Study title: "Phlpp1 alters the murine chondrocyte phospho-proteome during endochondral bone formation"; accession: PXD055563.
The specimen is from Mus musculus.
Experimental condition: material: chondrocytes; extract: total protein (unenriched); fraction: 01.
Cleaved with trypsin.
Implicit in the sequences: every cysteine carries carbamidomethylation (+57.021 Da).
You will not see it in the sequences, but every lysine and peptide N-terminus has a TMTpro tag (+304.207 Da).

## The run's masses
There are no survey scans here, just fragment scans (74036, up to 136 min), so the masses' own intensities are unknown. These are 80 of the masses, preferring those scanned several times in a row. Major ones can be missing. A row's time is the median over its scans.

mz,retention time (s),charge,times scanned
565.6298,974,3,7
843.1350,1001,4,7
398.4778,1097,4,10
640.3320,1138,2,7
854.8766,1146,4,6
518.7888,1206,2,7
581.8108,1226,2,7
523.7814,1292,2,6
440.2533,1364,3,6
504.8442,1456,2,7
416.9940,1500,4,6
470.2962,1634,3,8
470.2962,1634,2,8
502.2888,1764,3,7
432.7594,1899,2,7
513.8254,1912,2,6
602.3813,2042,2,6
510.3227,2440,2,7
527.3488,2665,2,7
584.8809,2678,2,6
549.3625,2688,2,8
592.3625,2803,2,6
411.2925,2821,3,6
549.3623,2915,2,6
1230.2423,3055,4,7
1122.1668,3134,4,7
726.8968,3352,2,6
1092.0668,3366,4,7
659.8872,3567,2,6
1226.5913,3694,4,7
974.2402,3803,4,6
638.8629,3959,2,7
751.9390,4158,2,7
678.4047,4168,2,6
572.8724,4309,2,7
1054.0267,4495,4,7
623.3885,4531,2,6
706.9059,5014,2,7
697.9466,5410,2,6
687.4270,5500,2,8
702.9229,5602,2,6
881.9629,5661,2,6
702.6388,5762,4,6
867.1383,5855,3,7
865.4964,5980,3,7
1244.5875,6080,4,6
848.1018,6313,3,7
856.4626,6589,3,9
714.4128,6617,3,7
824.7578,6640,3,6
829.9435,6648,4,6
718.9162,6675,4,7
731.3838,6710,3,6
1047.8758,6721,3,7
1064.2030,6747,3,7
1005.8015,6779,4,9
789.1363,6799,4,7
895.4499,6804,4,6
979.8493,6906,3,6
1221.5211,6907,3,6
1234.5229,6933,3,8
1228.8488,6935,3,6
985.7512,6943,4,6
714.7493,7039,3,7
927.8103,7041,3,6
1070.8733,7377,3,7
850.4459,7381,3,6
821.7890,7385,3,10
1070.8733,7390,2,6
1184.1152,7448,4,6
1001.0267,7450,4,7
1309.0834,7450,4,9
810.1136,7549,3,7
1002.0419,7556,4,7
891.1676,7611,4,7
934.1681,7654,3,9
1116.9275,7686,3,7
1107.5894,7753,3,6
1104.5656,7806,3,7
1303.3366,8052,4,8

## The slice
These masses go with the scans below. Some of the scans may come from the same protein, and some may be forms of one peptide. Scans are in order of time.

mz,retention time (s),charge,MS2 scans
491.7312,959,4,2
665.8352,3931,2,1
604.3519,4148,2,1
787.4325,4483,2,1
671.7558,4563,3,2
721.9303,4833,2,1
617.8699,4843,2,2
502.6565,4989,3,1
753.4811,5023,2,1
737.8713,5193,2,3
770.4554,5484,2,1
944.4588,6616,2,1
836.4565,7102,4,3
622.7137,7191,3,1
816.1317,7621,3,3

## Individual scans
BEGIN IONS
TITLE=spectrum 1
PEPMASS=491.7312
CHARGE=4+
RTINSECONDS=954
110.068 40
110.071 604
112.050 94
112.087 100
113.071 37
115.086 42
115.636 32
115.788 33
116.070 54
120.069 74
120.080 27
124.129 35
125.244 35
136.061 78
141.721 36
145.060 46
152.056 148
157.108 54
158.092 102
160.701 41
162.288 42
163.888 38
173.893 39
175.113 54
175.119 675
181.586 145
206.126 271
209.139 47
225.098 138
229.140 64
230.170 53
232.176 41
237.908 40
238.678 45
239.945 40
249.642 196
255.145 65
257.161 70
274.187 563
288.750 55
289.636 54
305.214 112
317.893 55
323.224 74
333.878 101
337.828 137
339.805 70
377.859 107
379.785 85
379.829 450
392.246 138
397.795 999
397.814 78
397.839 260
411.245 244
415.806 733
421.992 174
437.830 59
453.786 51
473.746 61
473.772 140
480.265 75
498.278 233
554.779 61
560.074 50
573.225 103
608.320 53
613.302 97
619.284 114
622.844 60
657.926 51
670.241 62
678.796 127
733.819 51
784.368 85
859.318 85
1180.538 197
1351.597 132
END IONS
Annotation: 110.071 (immonium H), 112.087 (immonium R-17), 157.108 (y1-18), 158.092 (y1-17), 175.119 (y1), 206.126 (y3^2+), 249.642 (y4^2+), 257.161 (y2-17), 274.187 (y2), 305.214 (cleaved tag), 392.246 (b1), 411.245 (y3), 480.265 (y4-18), 498.278 (y4), 608.320 (b3), 613.302 (y5), 619.284 (b9^2+), 678.796 (y12^2+), 733.819 (b11^2+), 784.368 (y7), 1180.538 (b8), 1351.597 (b10)
Putative peptide: STDGDREDGNDSHVR
P(correct): 99%
Source protein: Breast cancer type 2 susceptibility protein homolog (Brca2, P97929)

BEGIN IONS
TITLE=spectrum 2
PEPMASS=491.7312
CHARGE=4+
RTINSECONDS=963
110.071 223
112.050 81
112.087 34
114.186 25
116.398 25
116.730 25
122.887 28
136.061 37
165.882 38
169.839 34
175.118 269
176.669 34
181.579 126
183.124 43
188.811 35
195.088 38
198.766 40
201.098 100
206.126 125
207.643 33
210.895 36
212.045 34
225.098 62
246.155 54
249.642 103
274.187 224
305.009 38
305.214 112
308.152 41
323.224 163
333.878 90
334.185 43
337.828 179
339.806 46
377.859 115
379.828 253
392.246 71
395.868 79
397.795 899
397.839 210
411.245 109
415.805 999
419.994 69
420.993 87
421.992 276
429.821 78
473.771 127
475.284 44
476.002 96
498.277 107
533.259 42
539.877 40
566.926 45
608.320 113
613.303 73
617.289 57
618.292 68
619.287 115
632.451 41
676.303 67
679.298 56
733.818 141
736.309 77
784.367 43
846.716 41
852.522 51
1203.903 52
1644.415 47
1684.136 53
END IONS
The same precursor as scan 1 and at about the same time. Recurring here: scan 1's y1, y2, y3, y3^2+, y4, y4^2+, y5 and y7.
Annotation: 110.071 (immonium H), 112.087 (immonium R-17), 175.118 (y1), 206.126 (y3^2+), 249.642 (y4^2+), 274.187 (y2), 305.214 (cleaved tag), 392.246 (b1), 411.245 (y3), 475.284 (b2-18), 498.277 (y4), 533.259 (b7^2+), 608.320 (b3), 613.303 (y5), 619.287 (b9^2+), 676.303 (b10^2+), 733.818 (b11^2+), 736.309 (y13^2+), 784.367 (y7)
Putative peptide: STDGDREDGNDSHVR
P(correct): 99%
Source protein: Breast cancer type 2 susceptibility protein homolog (Brca2, P97929)

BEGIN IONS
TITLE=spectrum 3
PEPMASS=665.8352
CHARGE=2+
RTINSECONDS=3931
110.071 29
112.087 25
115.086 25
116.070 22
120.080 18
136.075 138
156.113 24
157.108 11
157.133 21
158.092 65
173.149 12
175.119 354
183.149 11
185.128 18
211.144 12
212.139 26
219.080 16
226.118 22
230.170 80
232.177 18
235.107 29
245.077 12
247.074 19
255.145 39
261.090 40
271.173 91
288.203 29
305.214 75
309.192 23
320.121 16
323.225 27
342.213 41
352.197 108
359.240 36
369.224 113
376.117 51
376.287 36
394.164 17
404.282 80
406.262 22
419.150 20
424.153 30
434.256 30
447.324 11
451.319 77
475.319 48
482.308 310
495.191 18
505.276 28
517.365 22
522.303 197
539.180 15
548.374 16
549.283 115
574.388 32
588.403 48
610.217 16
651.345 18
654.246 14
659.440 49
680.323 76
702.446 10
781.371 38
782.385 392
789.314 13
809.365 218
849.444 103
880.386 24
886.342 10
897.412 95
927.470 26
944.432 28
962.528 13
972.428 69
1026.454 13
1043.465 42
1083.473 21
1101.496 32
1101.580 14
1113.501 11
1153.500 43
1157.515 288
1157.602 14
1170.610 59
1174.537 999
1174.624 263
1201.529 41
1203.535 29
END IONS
Annotation: 112.087 (immonium R-17), 136.075 (immonium Y), 157.108 (y1-18), 158.092 (y1-17), 175.119 (y1), 271.173 (y2-17), 288.203 (y2), 305.214 (cleaved tag), 342.213 (y3-17), 359.240 (y3), 376.117 (internal DME), 406.262 (a1), 424.153 (internal MEY), 434.256 (b1), 495.191 (internal MEYA), 505.276 (y4-17), 522.303 (y4), 539.180 (internal DMEY), 549.283 (b2), 651.345 (y5), 680.323 (b3), 781.371 (a4), 782.385 (y6), 809.365 (b4), 880.386 (y7-17), 897.412 (y7), 944.432 (a5), 972.428 (b5), 1043.465 (b6)
Putative peptide: EDMEYALR
P(correct): 99%
Source protein: Serine/arginine-rich splicing factor 9 (Srsf9, Q9D0B0)

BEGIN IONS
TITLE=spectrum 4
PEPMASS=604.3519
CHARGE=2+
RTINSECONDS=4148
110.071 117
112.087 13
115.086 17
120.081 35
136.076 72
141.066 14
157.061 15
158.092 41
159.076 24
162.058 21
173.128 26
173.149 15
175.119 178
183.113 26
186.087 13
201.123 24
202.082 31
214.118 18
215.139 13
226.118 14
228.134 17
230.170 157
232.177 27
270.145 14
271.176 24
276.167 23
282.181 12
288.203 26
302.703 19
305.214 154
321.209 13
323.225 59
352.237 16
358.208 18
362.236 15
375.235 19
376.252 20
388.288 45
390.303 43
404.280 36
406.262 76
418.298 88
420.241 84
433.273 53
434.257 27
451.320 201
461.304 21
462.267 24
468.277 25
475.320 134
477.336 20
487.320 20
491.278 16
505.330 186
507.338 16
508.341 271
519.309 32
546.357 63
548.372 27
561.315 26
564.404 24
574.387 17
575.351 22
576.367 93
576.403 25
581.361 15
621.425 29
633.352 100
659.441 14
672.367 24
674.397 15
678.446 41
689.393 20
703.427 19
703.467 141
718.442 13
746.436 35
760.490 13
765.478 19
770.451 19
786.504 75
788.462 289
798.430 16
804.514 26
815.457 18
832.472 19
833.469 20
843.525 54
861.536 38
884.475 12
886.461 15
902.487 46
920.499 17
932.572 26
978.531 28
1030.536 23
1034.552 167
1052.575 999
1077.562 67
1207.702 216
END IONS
Annotation: 112.087 (immonium R-17), 158.092 (y1-17), 175.119 (y1), 271.176 (y2-17), 288.203 (y2), 305.214 (cleaved tag), 358.208 (y3-17), 375.235 (y3), 420.241 (b1), 462.267 (y4), 519.309 (b2), 575.351 (y5), 633.352 (b3), 672.367 (y6-17), 689.393 (y6), 718.442 (a4), 746.436 (b4), 770.451 (y7-18), 788.462 (y7), 815.457 (b5-18), 833.469 (b5), 902.487 (b6-18), 920.499 (b6)
Putative peptide: DVNLSSLR
P(correct): 99%
Source protein: Dip2c protein (Dip2c, B2RQ71)
Looks chimeric with: TVVVTGANSGIGK, charge 3, m/z 604.37; its peaks: 451.320 (y1), 505.330 (b2), 508.341 (y2), 621.425 (y3), 678.446 (y4), 703.467 (b4), 765.478 (y5), 804.514 (b5), 861.536 (b6), 932.572 (b7), 1207.702 (y10)

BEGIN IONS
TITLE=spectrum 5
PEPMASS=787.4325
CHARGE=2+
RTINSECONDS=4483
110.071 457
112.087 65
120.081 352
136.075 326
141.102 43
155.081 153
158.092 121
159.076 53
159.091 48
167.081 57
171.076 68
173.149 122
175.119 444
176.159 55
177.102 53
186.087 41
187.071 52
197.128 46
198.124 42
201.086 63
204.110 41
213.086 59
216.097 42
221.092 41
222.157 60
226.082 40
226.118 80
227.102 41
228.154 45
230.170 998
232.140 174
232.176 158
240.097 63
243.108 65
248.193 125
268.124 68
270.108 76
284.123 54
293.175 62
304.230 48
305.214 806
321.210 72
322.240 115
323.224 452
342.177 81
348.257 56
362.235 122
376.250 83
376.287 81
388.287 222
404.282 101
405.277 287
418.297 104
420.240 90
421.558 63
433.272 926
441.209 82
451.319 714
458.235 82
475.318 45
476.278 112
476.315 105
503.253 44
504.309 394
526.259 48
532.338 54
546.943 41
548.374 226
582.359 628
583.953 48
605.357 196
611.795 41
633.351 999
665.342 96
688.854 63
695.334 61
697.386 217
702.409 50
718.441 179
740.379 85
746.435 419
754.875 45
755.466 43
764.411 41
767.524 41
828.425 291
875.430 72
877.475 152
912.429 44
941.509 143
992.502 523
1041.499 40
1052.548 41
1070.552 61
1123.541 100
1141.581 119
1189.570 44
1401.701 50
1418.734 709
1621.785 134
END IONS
Annotation: 305.214 (cleaved tag), 405.277 (a1), 433.272 (b1), 451.319 (y1), 476.315 (a2), 504.309 (b2), 582.359 (y2), 605.357 (a3), 633.351 (b3), 697.386 (y3), 718.441 (a4), 746.435 (b4), 828.425 (y4), 877.475 (b5), 941.509 (y5), 992.502 (b6), 1052.548 (y6-18), 1070.552 (y6), 1123.541 (b7), 1141.581 (y7)
Putative peptide: QAEIMDMK
P(correct): 99%
Source protein: Charged multivesicular body protein 2a (Chmp2a, Q9DB34)

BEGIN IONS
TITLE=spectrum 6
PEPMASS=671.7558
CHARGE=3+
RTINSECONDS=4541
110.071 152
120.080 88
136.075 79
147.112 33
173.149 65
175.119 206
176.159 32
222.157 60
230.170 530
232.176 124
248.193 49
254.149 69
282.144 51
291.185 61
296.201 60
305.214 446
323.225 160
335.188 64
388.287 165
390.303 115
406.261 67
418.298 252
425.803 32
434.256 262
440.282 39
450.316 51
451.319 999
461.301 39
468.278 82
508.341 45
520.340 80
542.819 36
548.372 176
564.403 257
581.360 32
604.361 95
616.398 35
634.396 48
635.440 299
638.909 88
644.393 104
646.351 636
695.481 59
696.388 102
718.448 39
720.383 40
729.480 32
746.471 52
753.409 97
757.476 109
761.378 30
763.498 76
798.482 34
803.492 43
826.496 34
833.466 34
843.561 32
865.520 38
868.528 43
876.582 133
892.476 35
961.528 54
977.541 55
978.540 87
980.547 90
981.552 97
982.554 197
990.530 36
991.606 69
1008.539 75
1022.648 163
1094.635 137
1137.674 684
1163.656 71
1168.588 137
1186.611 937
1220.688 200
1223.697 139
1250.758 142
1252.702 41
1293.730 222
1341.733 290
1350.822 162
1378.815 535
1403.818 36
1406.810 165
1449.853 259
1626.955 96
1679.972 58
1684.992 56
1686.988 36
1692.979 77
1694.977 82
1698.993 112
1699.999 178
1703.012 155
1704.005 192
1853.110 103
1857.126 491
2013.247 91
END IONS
Annotation: 305.214 (cleaved tag), 390.303 (a1), 418.298 (b1), 425.803 (b2^2+), 451.319 (y1), 564.403 (y2), 635.440 (y3), 720.383 (internal KGDD), 746.471 (y4-17), 763.498 (y4), 798.482 (y9^2+), 876.582 (y5), 991.606 (y6), 1022.648 (b4), 1137.674 (b5), 1163.656 (y8), 1250.758 (b6), 1350.822 (a7), 1378.815 (b7), 1449.853 (b8), 2013.247 (precursor)
Putative peptide: LKGDDLQAIK
P(correct): 99%
Source protein: Heterogeneous nuclear ribonucleoproteins C1/C2 (Hnrnpc, Q9Z204)
Looks chimeric with: YLDGLTAER, charge 2, m/z 671.37; its peaks: 175.119 (y1), 581.360 (b2), 646.351 (y6), 696.388 (b3), 753.409 (b4), 761.378 (y7)

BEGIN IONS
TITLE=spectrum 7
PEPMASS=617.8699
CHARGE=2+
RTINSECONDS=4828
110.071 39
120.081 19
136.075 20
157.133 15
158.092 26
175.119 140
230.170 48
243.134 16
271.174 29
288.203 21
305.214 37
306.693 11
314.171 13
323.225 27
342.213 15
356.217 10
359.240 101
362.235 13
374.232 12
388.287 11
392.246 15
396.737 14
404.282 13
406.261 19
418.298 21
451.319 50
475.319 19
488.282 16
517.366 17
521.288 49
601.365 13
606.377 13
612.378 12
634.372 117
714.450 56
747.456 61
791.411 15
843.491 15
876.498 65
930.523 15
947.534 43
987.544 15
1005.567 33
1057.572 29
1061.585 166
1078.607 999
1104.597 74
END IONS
Annotation: 158.092 (y1-17), 175.119 (y1), 271.174 (y2-17), 288.203 (y2), 305.214 (cleaved tag), 314.171 (internal IEA), 342.213 (y3-17), 356.217 (internal ELI), 359.240 (y3), 392.246 (b1), 488.282 (y4), 521.288 (b2), 601.365 (y5), 606.377 (a3), 634.372 (b3), 714.450 (y6), 747.456 (b4), 843.491 (y7), 876.498 (b5), 947.534 (b6)
Putative peptide: SELIEAIR
P(correct): 99%
Source protein: Pumilio homolog 3 (Pum3, Q8BKS9)

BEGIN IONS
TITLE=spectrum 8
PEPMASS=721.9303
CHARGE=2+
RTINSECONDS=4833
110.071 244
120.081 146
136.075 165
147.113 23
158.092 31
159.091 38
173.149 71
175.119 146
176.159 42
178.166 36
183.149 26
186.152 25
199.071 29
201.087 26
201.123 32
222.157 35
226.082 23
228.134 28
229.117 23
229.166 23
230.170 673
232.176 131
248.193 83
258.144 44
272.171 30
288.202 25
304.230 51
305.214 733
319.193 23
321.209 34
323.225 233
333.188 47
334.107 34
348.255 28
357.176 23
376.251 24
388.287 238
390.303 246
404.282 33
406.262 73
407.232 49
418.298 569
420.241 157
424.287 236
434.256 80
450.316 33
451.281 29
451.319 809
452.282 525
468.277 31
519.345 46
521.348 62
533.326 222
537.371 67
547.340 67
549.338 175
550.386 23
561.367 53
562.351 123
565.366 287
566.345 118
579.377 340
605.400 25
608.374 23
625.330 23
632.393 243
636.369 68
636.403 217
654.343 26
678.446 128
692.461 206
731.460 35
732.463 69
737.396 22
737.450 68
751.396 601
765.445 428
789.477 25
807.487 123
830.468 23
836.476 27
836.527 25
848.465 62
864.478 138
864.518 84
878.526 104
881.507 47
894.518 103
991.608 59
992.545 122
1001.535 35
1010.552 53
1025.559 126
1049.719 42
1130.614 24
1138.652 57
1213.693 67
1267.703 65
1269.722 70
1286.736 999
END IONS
Annotation: 305.214 (cleaved tag), 334.107 (internal MSD), 357.176 (internal DLQ), 390.303 (a1), 418.298 (b1), 451.319 (y1), 521.348 (a2), 549.338 (b2), 561.367 (y2-18), 562.351 (y2-17), 579.377 (y2), 608.374 (a3), 636.369 (b3), 692.461 (y3), 751.396 (b4), 789.477 (y4-18), 807.487 (y4), 864.478 (b5), 894.518 (y5), 992.545 (b6), 1025.559 (y6)
Putative peptide: LMSDLQK
P(correct): 99%
Source protein: Pumilio homolog 3 (Pum3, Q8BKS9)

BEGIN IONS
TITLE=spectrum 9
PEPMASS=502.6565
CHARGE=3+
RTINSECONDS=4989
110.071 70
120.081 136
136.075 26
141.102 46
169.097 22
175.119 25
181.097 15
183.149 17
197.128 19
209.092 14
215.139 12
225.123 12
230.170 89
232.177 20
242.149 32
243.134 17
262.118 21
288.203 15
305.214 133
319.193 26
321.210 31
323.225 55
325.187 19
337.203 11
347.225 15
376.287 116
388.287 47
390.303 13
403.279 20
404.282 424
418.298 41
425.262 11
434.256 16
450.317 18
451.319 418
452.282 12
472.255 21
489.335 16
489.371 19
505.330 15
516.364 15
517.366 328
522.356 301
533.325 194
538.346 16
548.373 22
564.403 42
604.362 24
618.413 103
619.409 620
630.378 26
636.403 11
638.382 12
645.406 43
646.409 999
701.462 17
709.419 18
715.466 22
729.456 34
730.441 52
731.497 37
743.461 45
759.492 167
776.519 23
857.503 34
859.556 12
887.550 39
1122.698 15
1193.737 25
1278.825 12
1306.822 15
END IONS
Annotation: 141.102 (internal PA-28), 169.097 (internal PA), 215.139 (internal LE-28), 225.123 (internal LE-18), 242.149 (internal LQ), 243.134 (internal LE), 305.214 (cleaved tag), 376.287 (a1), 404.282 (b1), 451.319 (y1), 489.371 (a2), 505.330 (y2-17), 517.366 (b2), 522.356 (y2), 618.413 (a3), 619.409 (y3), 646.409 (b3), 729.456 (y4-18), 730.441 (y4-17), 731.497 (a4), 759.492 (b4), 859.556 (a5), 887.550 (b5)
Putative peptide: VLELQPAK
P(correct): 99%
Source protein: Pumilio homolog 3 (Pum3, Q8BKS9)

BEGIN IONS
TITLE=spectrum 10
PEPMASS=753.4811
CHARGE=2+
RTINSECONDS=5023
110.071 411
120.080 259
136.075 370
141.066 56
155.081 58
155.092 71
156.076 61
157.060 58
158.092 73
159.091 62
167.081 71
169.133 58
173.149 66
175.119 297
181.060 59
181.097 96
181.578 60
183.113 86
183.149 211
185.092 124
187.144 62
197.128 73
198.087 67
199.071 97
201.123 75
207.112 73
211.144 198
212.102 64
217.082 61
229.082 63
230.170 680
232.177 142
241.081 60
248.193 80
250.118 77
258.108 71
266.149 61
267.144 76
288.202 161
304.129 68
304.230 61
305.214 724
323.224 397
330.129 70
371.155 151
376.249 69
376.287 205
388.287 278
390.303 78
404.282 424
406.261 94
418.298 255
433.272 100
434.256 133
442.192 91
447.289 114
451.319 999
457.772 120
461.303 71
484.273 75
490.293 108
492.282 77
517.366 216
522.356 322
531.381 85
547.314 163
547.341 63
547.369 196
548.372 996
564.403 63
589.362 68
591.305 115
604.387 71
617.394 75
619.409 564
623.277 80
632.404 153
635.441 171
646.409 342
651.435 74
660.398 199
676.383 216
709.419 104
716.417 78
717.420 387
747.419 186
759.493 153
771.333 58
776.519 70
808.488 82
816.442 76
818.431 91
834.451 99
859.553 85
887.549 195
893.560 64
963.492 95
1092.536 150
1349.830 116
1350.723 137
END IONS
The same neutral mass as scan 9, in a different charge state. The peaks in common include that scan's b1, b2, b3, b4, b5, y1, y2 and y3.
Annotation: 305.214 (cleaved tag), 376.287 (a1), 404.282 (b1), 451.319 (y1), 484.273 (internal LELQ), 517.366 (b2), 522.356 (y2), 619.409 (y3), 646.409 (b3), 759.493 (b4), 859.553 (a5), 887.549 (b5)
Putative peptide: VLELQPAK
P(correct): 99%
Source protein: Pumilio homolog 3 (Pum3, Q8BKS9)

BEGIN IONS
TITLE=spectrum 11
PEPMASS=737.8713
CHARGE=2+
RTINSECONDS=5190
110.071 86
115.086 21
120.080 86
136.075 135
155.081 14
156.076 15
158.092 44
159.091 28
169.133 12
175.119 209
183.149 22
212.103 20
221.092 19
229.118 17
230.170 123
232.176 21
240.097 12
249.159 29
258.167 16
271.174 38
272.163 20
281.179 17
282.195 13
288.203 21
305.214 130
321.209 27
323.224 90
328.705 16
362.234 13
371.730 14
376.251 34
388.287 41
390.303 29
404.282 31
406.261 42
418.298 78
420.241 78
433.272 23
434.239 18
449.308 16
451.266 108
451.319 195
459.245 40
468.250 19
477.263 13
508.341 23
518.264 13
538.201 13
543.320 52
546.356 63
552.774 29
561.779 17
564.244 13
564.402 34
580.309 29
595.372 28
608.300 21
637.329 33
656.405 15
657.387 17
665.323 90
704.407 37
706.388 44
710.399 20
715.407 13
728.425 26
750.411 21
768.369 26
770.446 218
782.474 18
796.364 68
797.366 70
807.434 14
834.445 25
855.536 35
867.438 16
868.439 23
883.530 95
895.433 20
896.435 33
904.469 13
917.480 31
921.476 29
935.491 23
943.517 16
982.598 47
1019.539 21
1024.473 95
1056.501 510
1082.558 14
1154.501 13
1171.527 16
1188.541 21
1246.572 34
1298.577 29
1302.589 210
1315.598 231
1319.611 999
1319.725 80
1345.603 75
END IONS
Annotation: 136.075 (immonium Y), 158.092 (y1-17), 175.119 (y1), 271.174 (y2-17), 288.203 (y2), 305.214 (cleaved tag), 420.241 (b1), 434.239 (y3-17), 451.266 (y3), 477.263 (b2), 580.309 (y4), 608.300 (b3), 637.329 (a4), 665.323 (b4), 768.369 (a5), 796.364 (b5), 797.366 (b5 13C), 867.438 (y7), 895.433 (b6), 1024.473 (b7)
Putative peptide: DGMGMVEYLR
P(correct): 99%
Source protein: Serine/arginine-rich splicing factor 9 (Srsf9, Q9D0B0)

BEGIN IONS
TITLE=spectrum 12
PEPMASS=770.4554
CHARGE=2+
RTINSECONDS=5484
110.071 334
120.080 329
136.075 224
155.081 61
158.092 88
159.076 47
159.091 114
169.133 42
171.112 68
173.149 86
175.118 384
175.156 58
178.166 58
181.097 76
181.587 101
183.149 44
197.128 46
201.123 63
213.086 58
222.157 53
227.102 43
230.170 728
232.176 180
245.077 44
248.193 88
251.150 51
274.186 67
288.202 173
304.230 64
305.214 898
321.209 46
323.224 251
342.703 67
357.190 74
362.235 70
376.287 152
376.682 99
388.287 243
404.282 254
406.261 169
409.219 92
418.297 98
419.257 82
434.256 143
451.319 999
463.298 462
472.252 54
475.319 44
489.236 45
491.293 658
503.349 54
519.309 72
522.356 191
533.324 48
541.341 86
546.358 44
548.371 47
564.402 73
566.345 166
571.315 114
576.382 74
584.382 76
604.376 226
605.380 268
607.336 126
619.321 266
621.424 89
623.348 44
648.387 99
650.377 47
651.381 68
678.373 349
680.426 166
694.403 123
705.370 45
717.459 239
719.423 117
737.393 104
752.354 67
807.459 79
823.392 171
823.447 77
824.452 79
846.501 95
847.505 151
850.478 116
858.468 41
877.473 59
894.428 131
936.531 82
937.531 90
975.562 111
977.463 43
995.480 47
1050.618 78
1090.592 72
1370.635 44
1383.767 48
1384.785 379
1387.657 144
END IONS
Annotation: 159.091 (immonium W), 305.214 (cleaved tag), 451.319 (y1), 463.298 (a1), 491.293 (b1), 566.345 (y2), 576.382 (a2), 604.376 (b2), 694.403 (y3), 717.459 (b3), 823.447 (y4), 824.452 (y4 13C), 846.501 (b4), 936.531 (y5), 937.531 (y5 13C)
Putative peptide: WLLEQDK
P(correct): 99%
Source protein: Pumilio homolog 3 (Pum3, Q8BKS9)

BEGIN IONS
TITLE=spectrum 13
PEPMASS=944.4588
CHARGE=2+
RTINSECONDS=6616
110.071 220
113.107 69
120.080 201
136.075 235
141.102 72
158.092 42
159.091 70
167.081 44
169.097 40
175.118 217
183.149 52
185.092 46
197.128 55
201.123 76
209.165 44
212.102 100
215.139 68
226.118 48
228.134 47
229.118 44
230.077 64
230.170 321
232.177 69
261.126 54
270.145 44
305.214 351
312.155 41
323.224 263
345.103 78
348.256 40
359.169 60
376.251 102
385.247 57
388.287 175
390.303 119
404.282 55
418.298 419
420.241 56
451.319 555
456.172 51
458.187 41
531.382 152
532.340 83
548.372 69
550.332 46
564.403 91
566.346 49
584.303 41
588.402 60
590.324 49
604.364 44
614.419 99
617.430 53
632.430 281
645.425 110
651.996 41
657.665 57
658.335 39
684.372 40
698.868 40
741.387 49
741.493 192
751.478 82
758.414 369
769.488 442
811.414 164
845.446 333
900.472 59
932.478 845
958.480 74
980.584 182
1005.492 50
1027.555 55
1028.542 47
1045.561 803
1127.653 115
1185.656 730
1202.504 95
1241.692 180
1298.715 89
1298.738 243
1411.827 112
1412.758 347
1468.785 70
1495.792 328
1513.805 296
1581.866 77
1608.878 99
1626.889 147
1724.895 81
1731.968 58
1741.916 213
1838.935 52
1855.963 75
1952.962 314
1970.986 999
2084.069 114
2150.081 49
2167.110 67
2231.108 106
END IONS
Annotation: no ion series assigned
Putative peptide: unknown

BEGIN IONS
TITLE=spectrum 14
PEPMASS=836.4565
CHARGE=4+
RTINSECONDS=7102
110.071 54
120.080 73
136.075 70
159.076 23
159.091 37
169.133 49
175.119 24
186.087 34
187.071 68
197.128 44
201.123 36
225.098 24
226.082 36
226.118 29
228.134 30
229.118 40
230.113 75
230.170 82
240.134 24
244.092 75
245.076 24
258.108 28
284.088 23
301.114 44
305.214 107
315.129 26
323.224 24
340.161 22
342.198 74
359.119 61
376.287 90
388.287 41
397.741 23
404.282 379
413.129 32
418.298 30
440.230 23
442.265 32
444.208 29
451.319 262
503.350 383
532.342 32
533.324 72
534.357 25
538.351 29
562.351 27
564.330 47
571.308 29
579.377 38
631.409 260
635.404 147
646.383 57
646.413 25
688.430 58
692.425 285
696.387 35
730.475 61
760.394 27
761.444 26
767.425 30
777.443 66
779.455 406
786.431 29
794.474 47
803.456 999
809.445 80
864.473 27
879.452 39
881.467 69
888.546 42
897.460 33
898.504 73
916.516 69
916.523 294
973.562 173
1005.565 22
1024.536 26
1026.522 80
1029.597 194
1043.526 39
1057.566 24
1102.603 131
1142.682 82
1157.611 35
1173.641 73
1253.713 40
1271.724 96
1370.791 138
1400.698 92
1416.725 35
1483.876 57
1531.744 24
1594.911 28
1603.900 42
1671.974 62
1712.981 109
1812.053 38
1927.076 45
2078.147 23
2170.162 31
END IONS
Annotation: 110.071 (immonium H), 159.076 (internal GE-28), 186.087 (internal QG), 187.071 (internal GE), 201.123 (internal VT), 225.098 (internal HS), 226.082 (internal NE-18), 228.134 (internal VQ), 229.118 (internal DI), 230.113 (internal TQ), 244.092 (internal NE), 245.076 (internal ED), 258.108 (internal GEA), 301.114 (internal QGD), 305.214 (cleaved tag), 315.129 (internal EAN), 359.119 (internal NED), 376.287 (a1), 404.282 (b1), 442.265 (internal VTQI), 444.208 (internal DVTQ), 451.319 (y1), 503.350 (b2), 538.351 (y2), 631.409 (b3), 635.404 (y3), 688.430 (b4), 692.425 (y4), 761.444 (y5-18), 779.455 (y5), 786.431 (b5-17), 803.456 (b5), 898.504 (y6-18), 916.516 (y6), 973.562 (b7), 1029.597 (y7), 1102.603 (b8), 1142.682 (y8), 1173.641 (b9), 1253.713 (y9-18), 1271.724 (y9), 1370.791 (y10), 1416.725 (b11), 1483.876 (y11), 1531.744 (b12), 1594.911 (y12-17), 1712.981 (y13), 1812.053 (y14), 1927.076 (y15), 2170.162 (y17)
Putative peptide: VVQGDIGEANEDVTQIVEILHSGPSK
P(correct): 99%
Source protein: ATP-dependent RNA helicase DDX42 (Ddx42, Q810A7)
Looks chimeric with: AGFSETFLNEMIAPVM(ox)K, charge 3, m/z 837.12; its peaks: 794.474 (y4), 897.460 (b6), 1157.611 (b8), 1400.698 (b10)

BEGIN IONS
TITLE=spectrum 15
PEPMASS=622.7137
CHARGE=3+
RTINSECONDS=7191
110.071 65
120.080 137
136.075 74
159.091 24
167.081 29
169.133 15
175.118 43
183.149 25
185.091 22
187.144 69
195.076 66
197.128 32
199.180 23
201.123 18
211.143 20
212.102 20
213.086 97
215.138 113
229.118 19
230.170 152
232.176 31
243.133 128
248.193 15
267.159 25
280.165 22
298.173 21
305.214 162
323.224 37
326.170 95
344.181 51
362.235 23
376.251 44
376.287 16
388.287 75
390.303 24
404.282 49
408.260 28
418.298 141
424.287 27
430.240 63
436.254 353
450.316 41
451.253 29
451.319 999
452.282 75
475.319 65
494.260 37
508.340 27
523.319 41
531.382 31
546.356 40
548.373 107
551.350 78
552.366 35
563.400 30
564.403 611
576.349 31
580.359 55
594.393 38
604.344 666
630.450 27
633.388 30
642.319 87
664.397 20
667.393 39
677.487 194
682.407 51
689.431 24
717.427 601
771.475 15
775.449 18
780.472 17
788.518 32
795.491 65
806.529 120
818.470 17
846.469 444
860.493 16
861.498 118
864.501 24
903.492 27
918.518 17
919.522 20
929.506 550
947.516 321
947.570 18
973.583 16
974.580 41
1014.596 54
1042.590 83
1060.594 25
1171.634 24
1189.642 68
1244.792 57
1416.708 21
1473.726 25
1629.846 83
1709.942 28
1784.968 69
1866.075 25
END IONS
Annotation: 187.144 (internal TL-28), 197.128 (internal TL-18), 215.138 (internal TL), 243.133 (internal LE), 305.214 (cleaved tag), 326.170 (internal LET-18), 344.181 (internal LET), 408.260 (a1), 436.254 (b1), 451.319 (y1), 564.403 (y2), 576.349 (a3), 604.344 (b3), 677.487 (y3), 689.431 (a4), 717.427 (b4), 788.518 (y4-18), 806.529 (y4), 818.470 (a5), 846.469 (b5), 919.522 (a6), 929.506 (b6-18), 947.516 (b6), 1042.590 (b7-18), 1060.594 (b7), 1171.634 (b8-18), 1189.642 (b8)
Putative peptide: MPALETLEILK
P(correct): 99%
Source protein: Pyruvate dehydrogenase phosphatase regulatory subunit, mitochondrial (Pdpr, Q7TSQ8)

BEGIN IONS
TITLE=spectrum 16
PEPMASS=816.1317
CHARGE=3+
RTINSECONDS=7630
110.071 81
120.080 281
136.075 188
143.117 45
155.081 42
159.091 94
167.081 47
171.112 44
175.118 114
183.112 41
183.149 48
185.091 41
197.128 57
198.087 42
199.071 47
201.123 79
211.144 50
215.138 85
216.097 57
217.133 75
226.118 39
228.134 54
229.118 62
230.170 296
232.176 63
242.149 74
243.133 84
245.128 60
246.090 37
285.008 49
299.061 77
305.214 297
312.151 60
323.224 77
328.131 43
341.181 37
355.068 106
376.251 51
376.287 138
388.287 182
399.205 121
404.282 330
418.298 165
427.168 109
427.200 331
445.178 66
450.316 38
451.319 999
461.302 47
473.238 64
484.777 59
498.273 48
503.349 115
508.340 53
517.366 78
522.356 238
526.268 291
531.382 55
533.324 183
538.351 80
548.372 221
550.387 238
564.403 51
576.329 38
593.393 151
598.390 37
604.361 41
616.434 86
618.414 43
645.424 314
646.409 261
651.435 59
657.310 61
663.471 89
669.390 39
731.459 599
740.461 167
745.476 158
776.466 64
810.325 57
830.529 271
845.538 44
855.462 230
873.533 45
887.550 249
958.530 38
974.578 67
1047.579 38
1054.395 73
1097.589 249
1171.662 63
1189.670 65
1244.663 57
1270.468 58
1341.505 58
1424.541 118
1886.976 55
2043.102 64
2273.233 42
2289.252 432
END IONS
Annotation: 120.080 (immonium F), 198.087 (internal GTG-18), 216.097 (internal GTG), 305.214 (cleaved tag), 376.287 (a1), 404.282 (b1), 451.319 (y1), 503.349 (b2), 522.356 (y2), 593.393 (y3), 616.434 (b3), 731.459 (b4), 740.461 (y4), 830.529 (b5), 887.550 (b6), 974.578 (b7), 1171.662 (b10-18), 1189.670 (b10), 2043.102 (y17)
Putative peptide: VVLDVGSGTGILCMFAAK
P(correct): 85%
Other candidates: something unlisted (15%)

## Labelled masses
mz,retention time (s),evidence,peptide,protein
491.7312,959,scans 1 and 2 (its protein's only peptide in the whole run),STDGDREDGNDSHVR,Brca2 (rests on one peptide)
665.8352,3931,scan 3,EDMEYALR,Srsf9
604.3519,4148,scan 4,DVNLSSLR,Dip2c
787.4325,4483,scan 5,QAEIMDMK,Chmp2a
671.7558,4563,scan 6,LKGDDLQAIK,Hnrnpc
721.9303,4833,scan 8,LMSDLQK,Pum3
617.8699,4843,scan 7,SELIEAIR,Pum3
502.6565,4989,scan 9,VLELQPAK,Pum3
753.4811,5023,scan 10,VLELQPAK,Pum3
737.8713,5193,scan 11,DGMGMVEYLR,Srsf9
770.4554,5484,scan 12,WLLEQDK,Pum3
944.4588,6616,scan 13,not assigned,-
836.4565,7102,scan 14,VVQGDIGEANEDVTQIVEILHSGPSK,Ddx42
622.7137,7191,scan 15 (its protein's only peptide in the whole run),MPALETLEILK,Pdpr (rests on one peptide)
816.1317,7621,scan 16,VVLDVGSGTGILCMFAAK,-

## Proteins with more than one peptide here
- Scans 3 and 11: 2 peptides of Serine/arginine-rich splicing factor 9 (Srsf9, Q9D0B0). These scans cover residues 146-155 and 157-164 of its 222 residues.
- Scans 7, 8, 9, 10 and 12: 4 peptides of Pumilio homolog 3 (Pum3, Q8BKS9). These scans cover residues 157-163, 293-300, 344-351 and 559-565 of its 647 residues.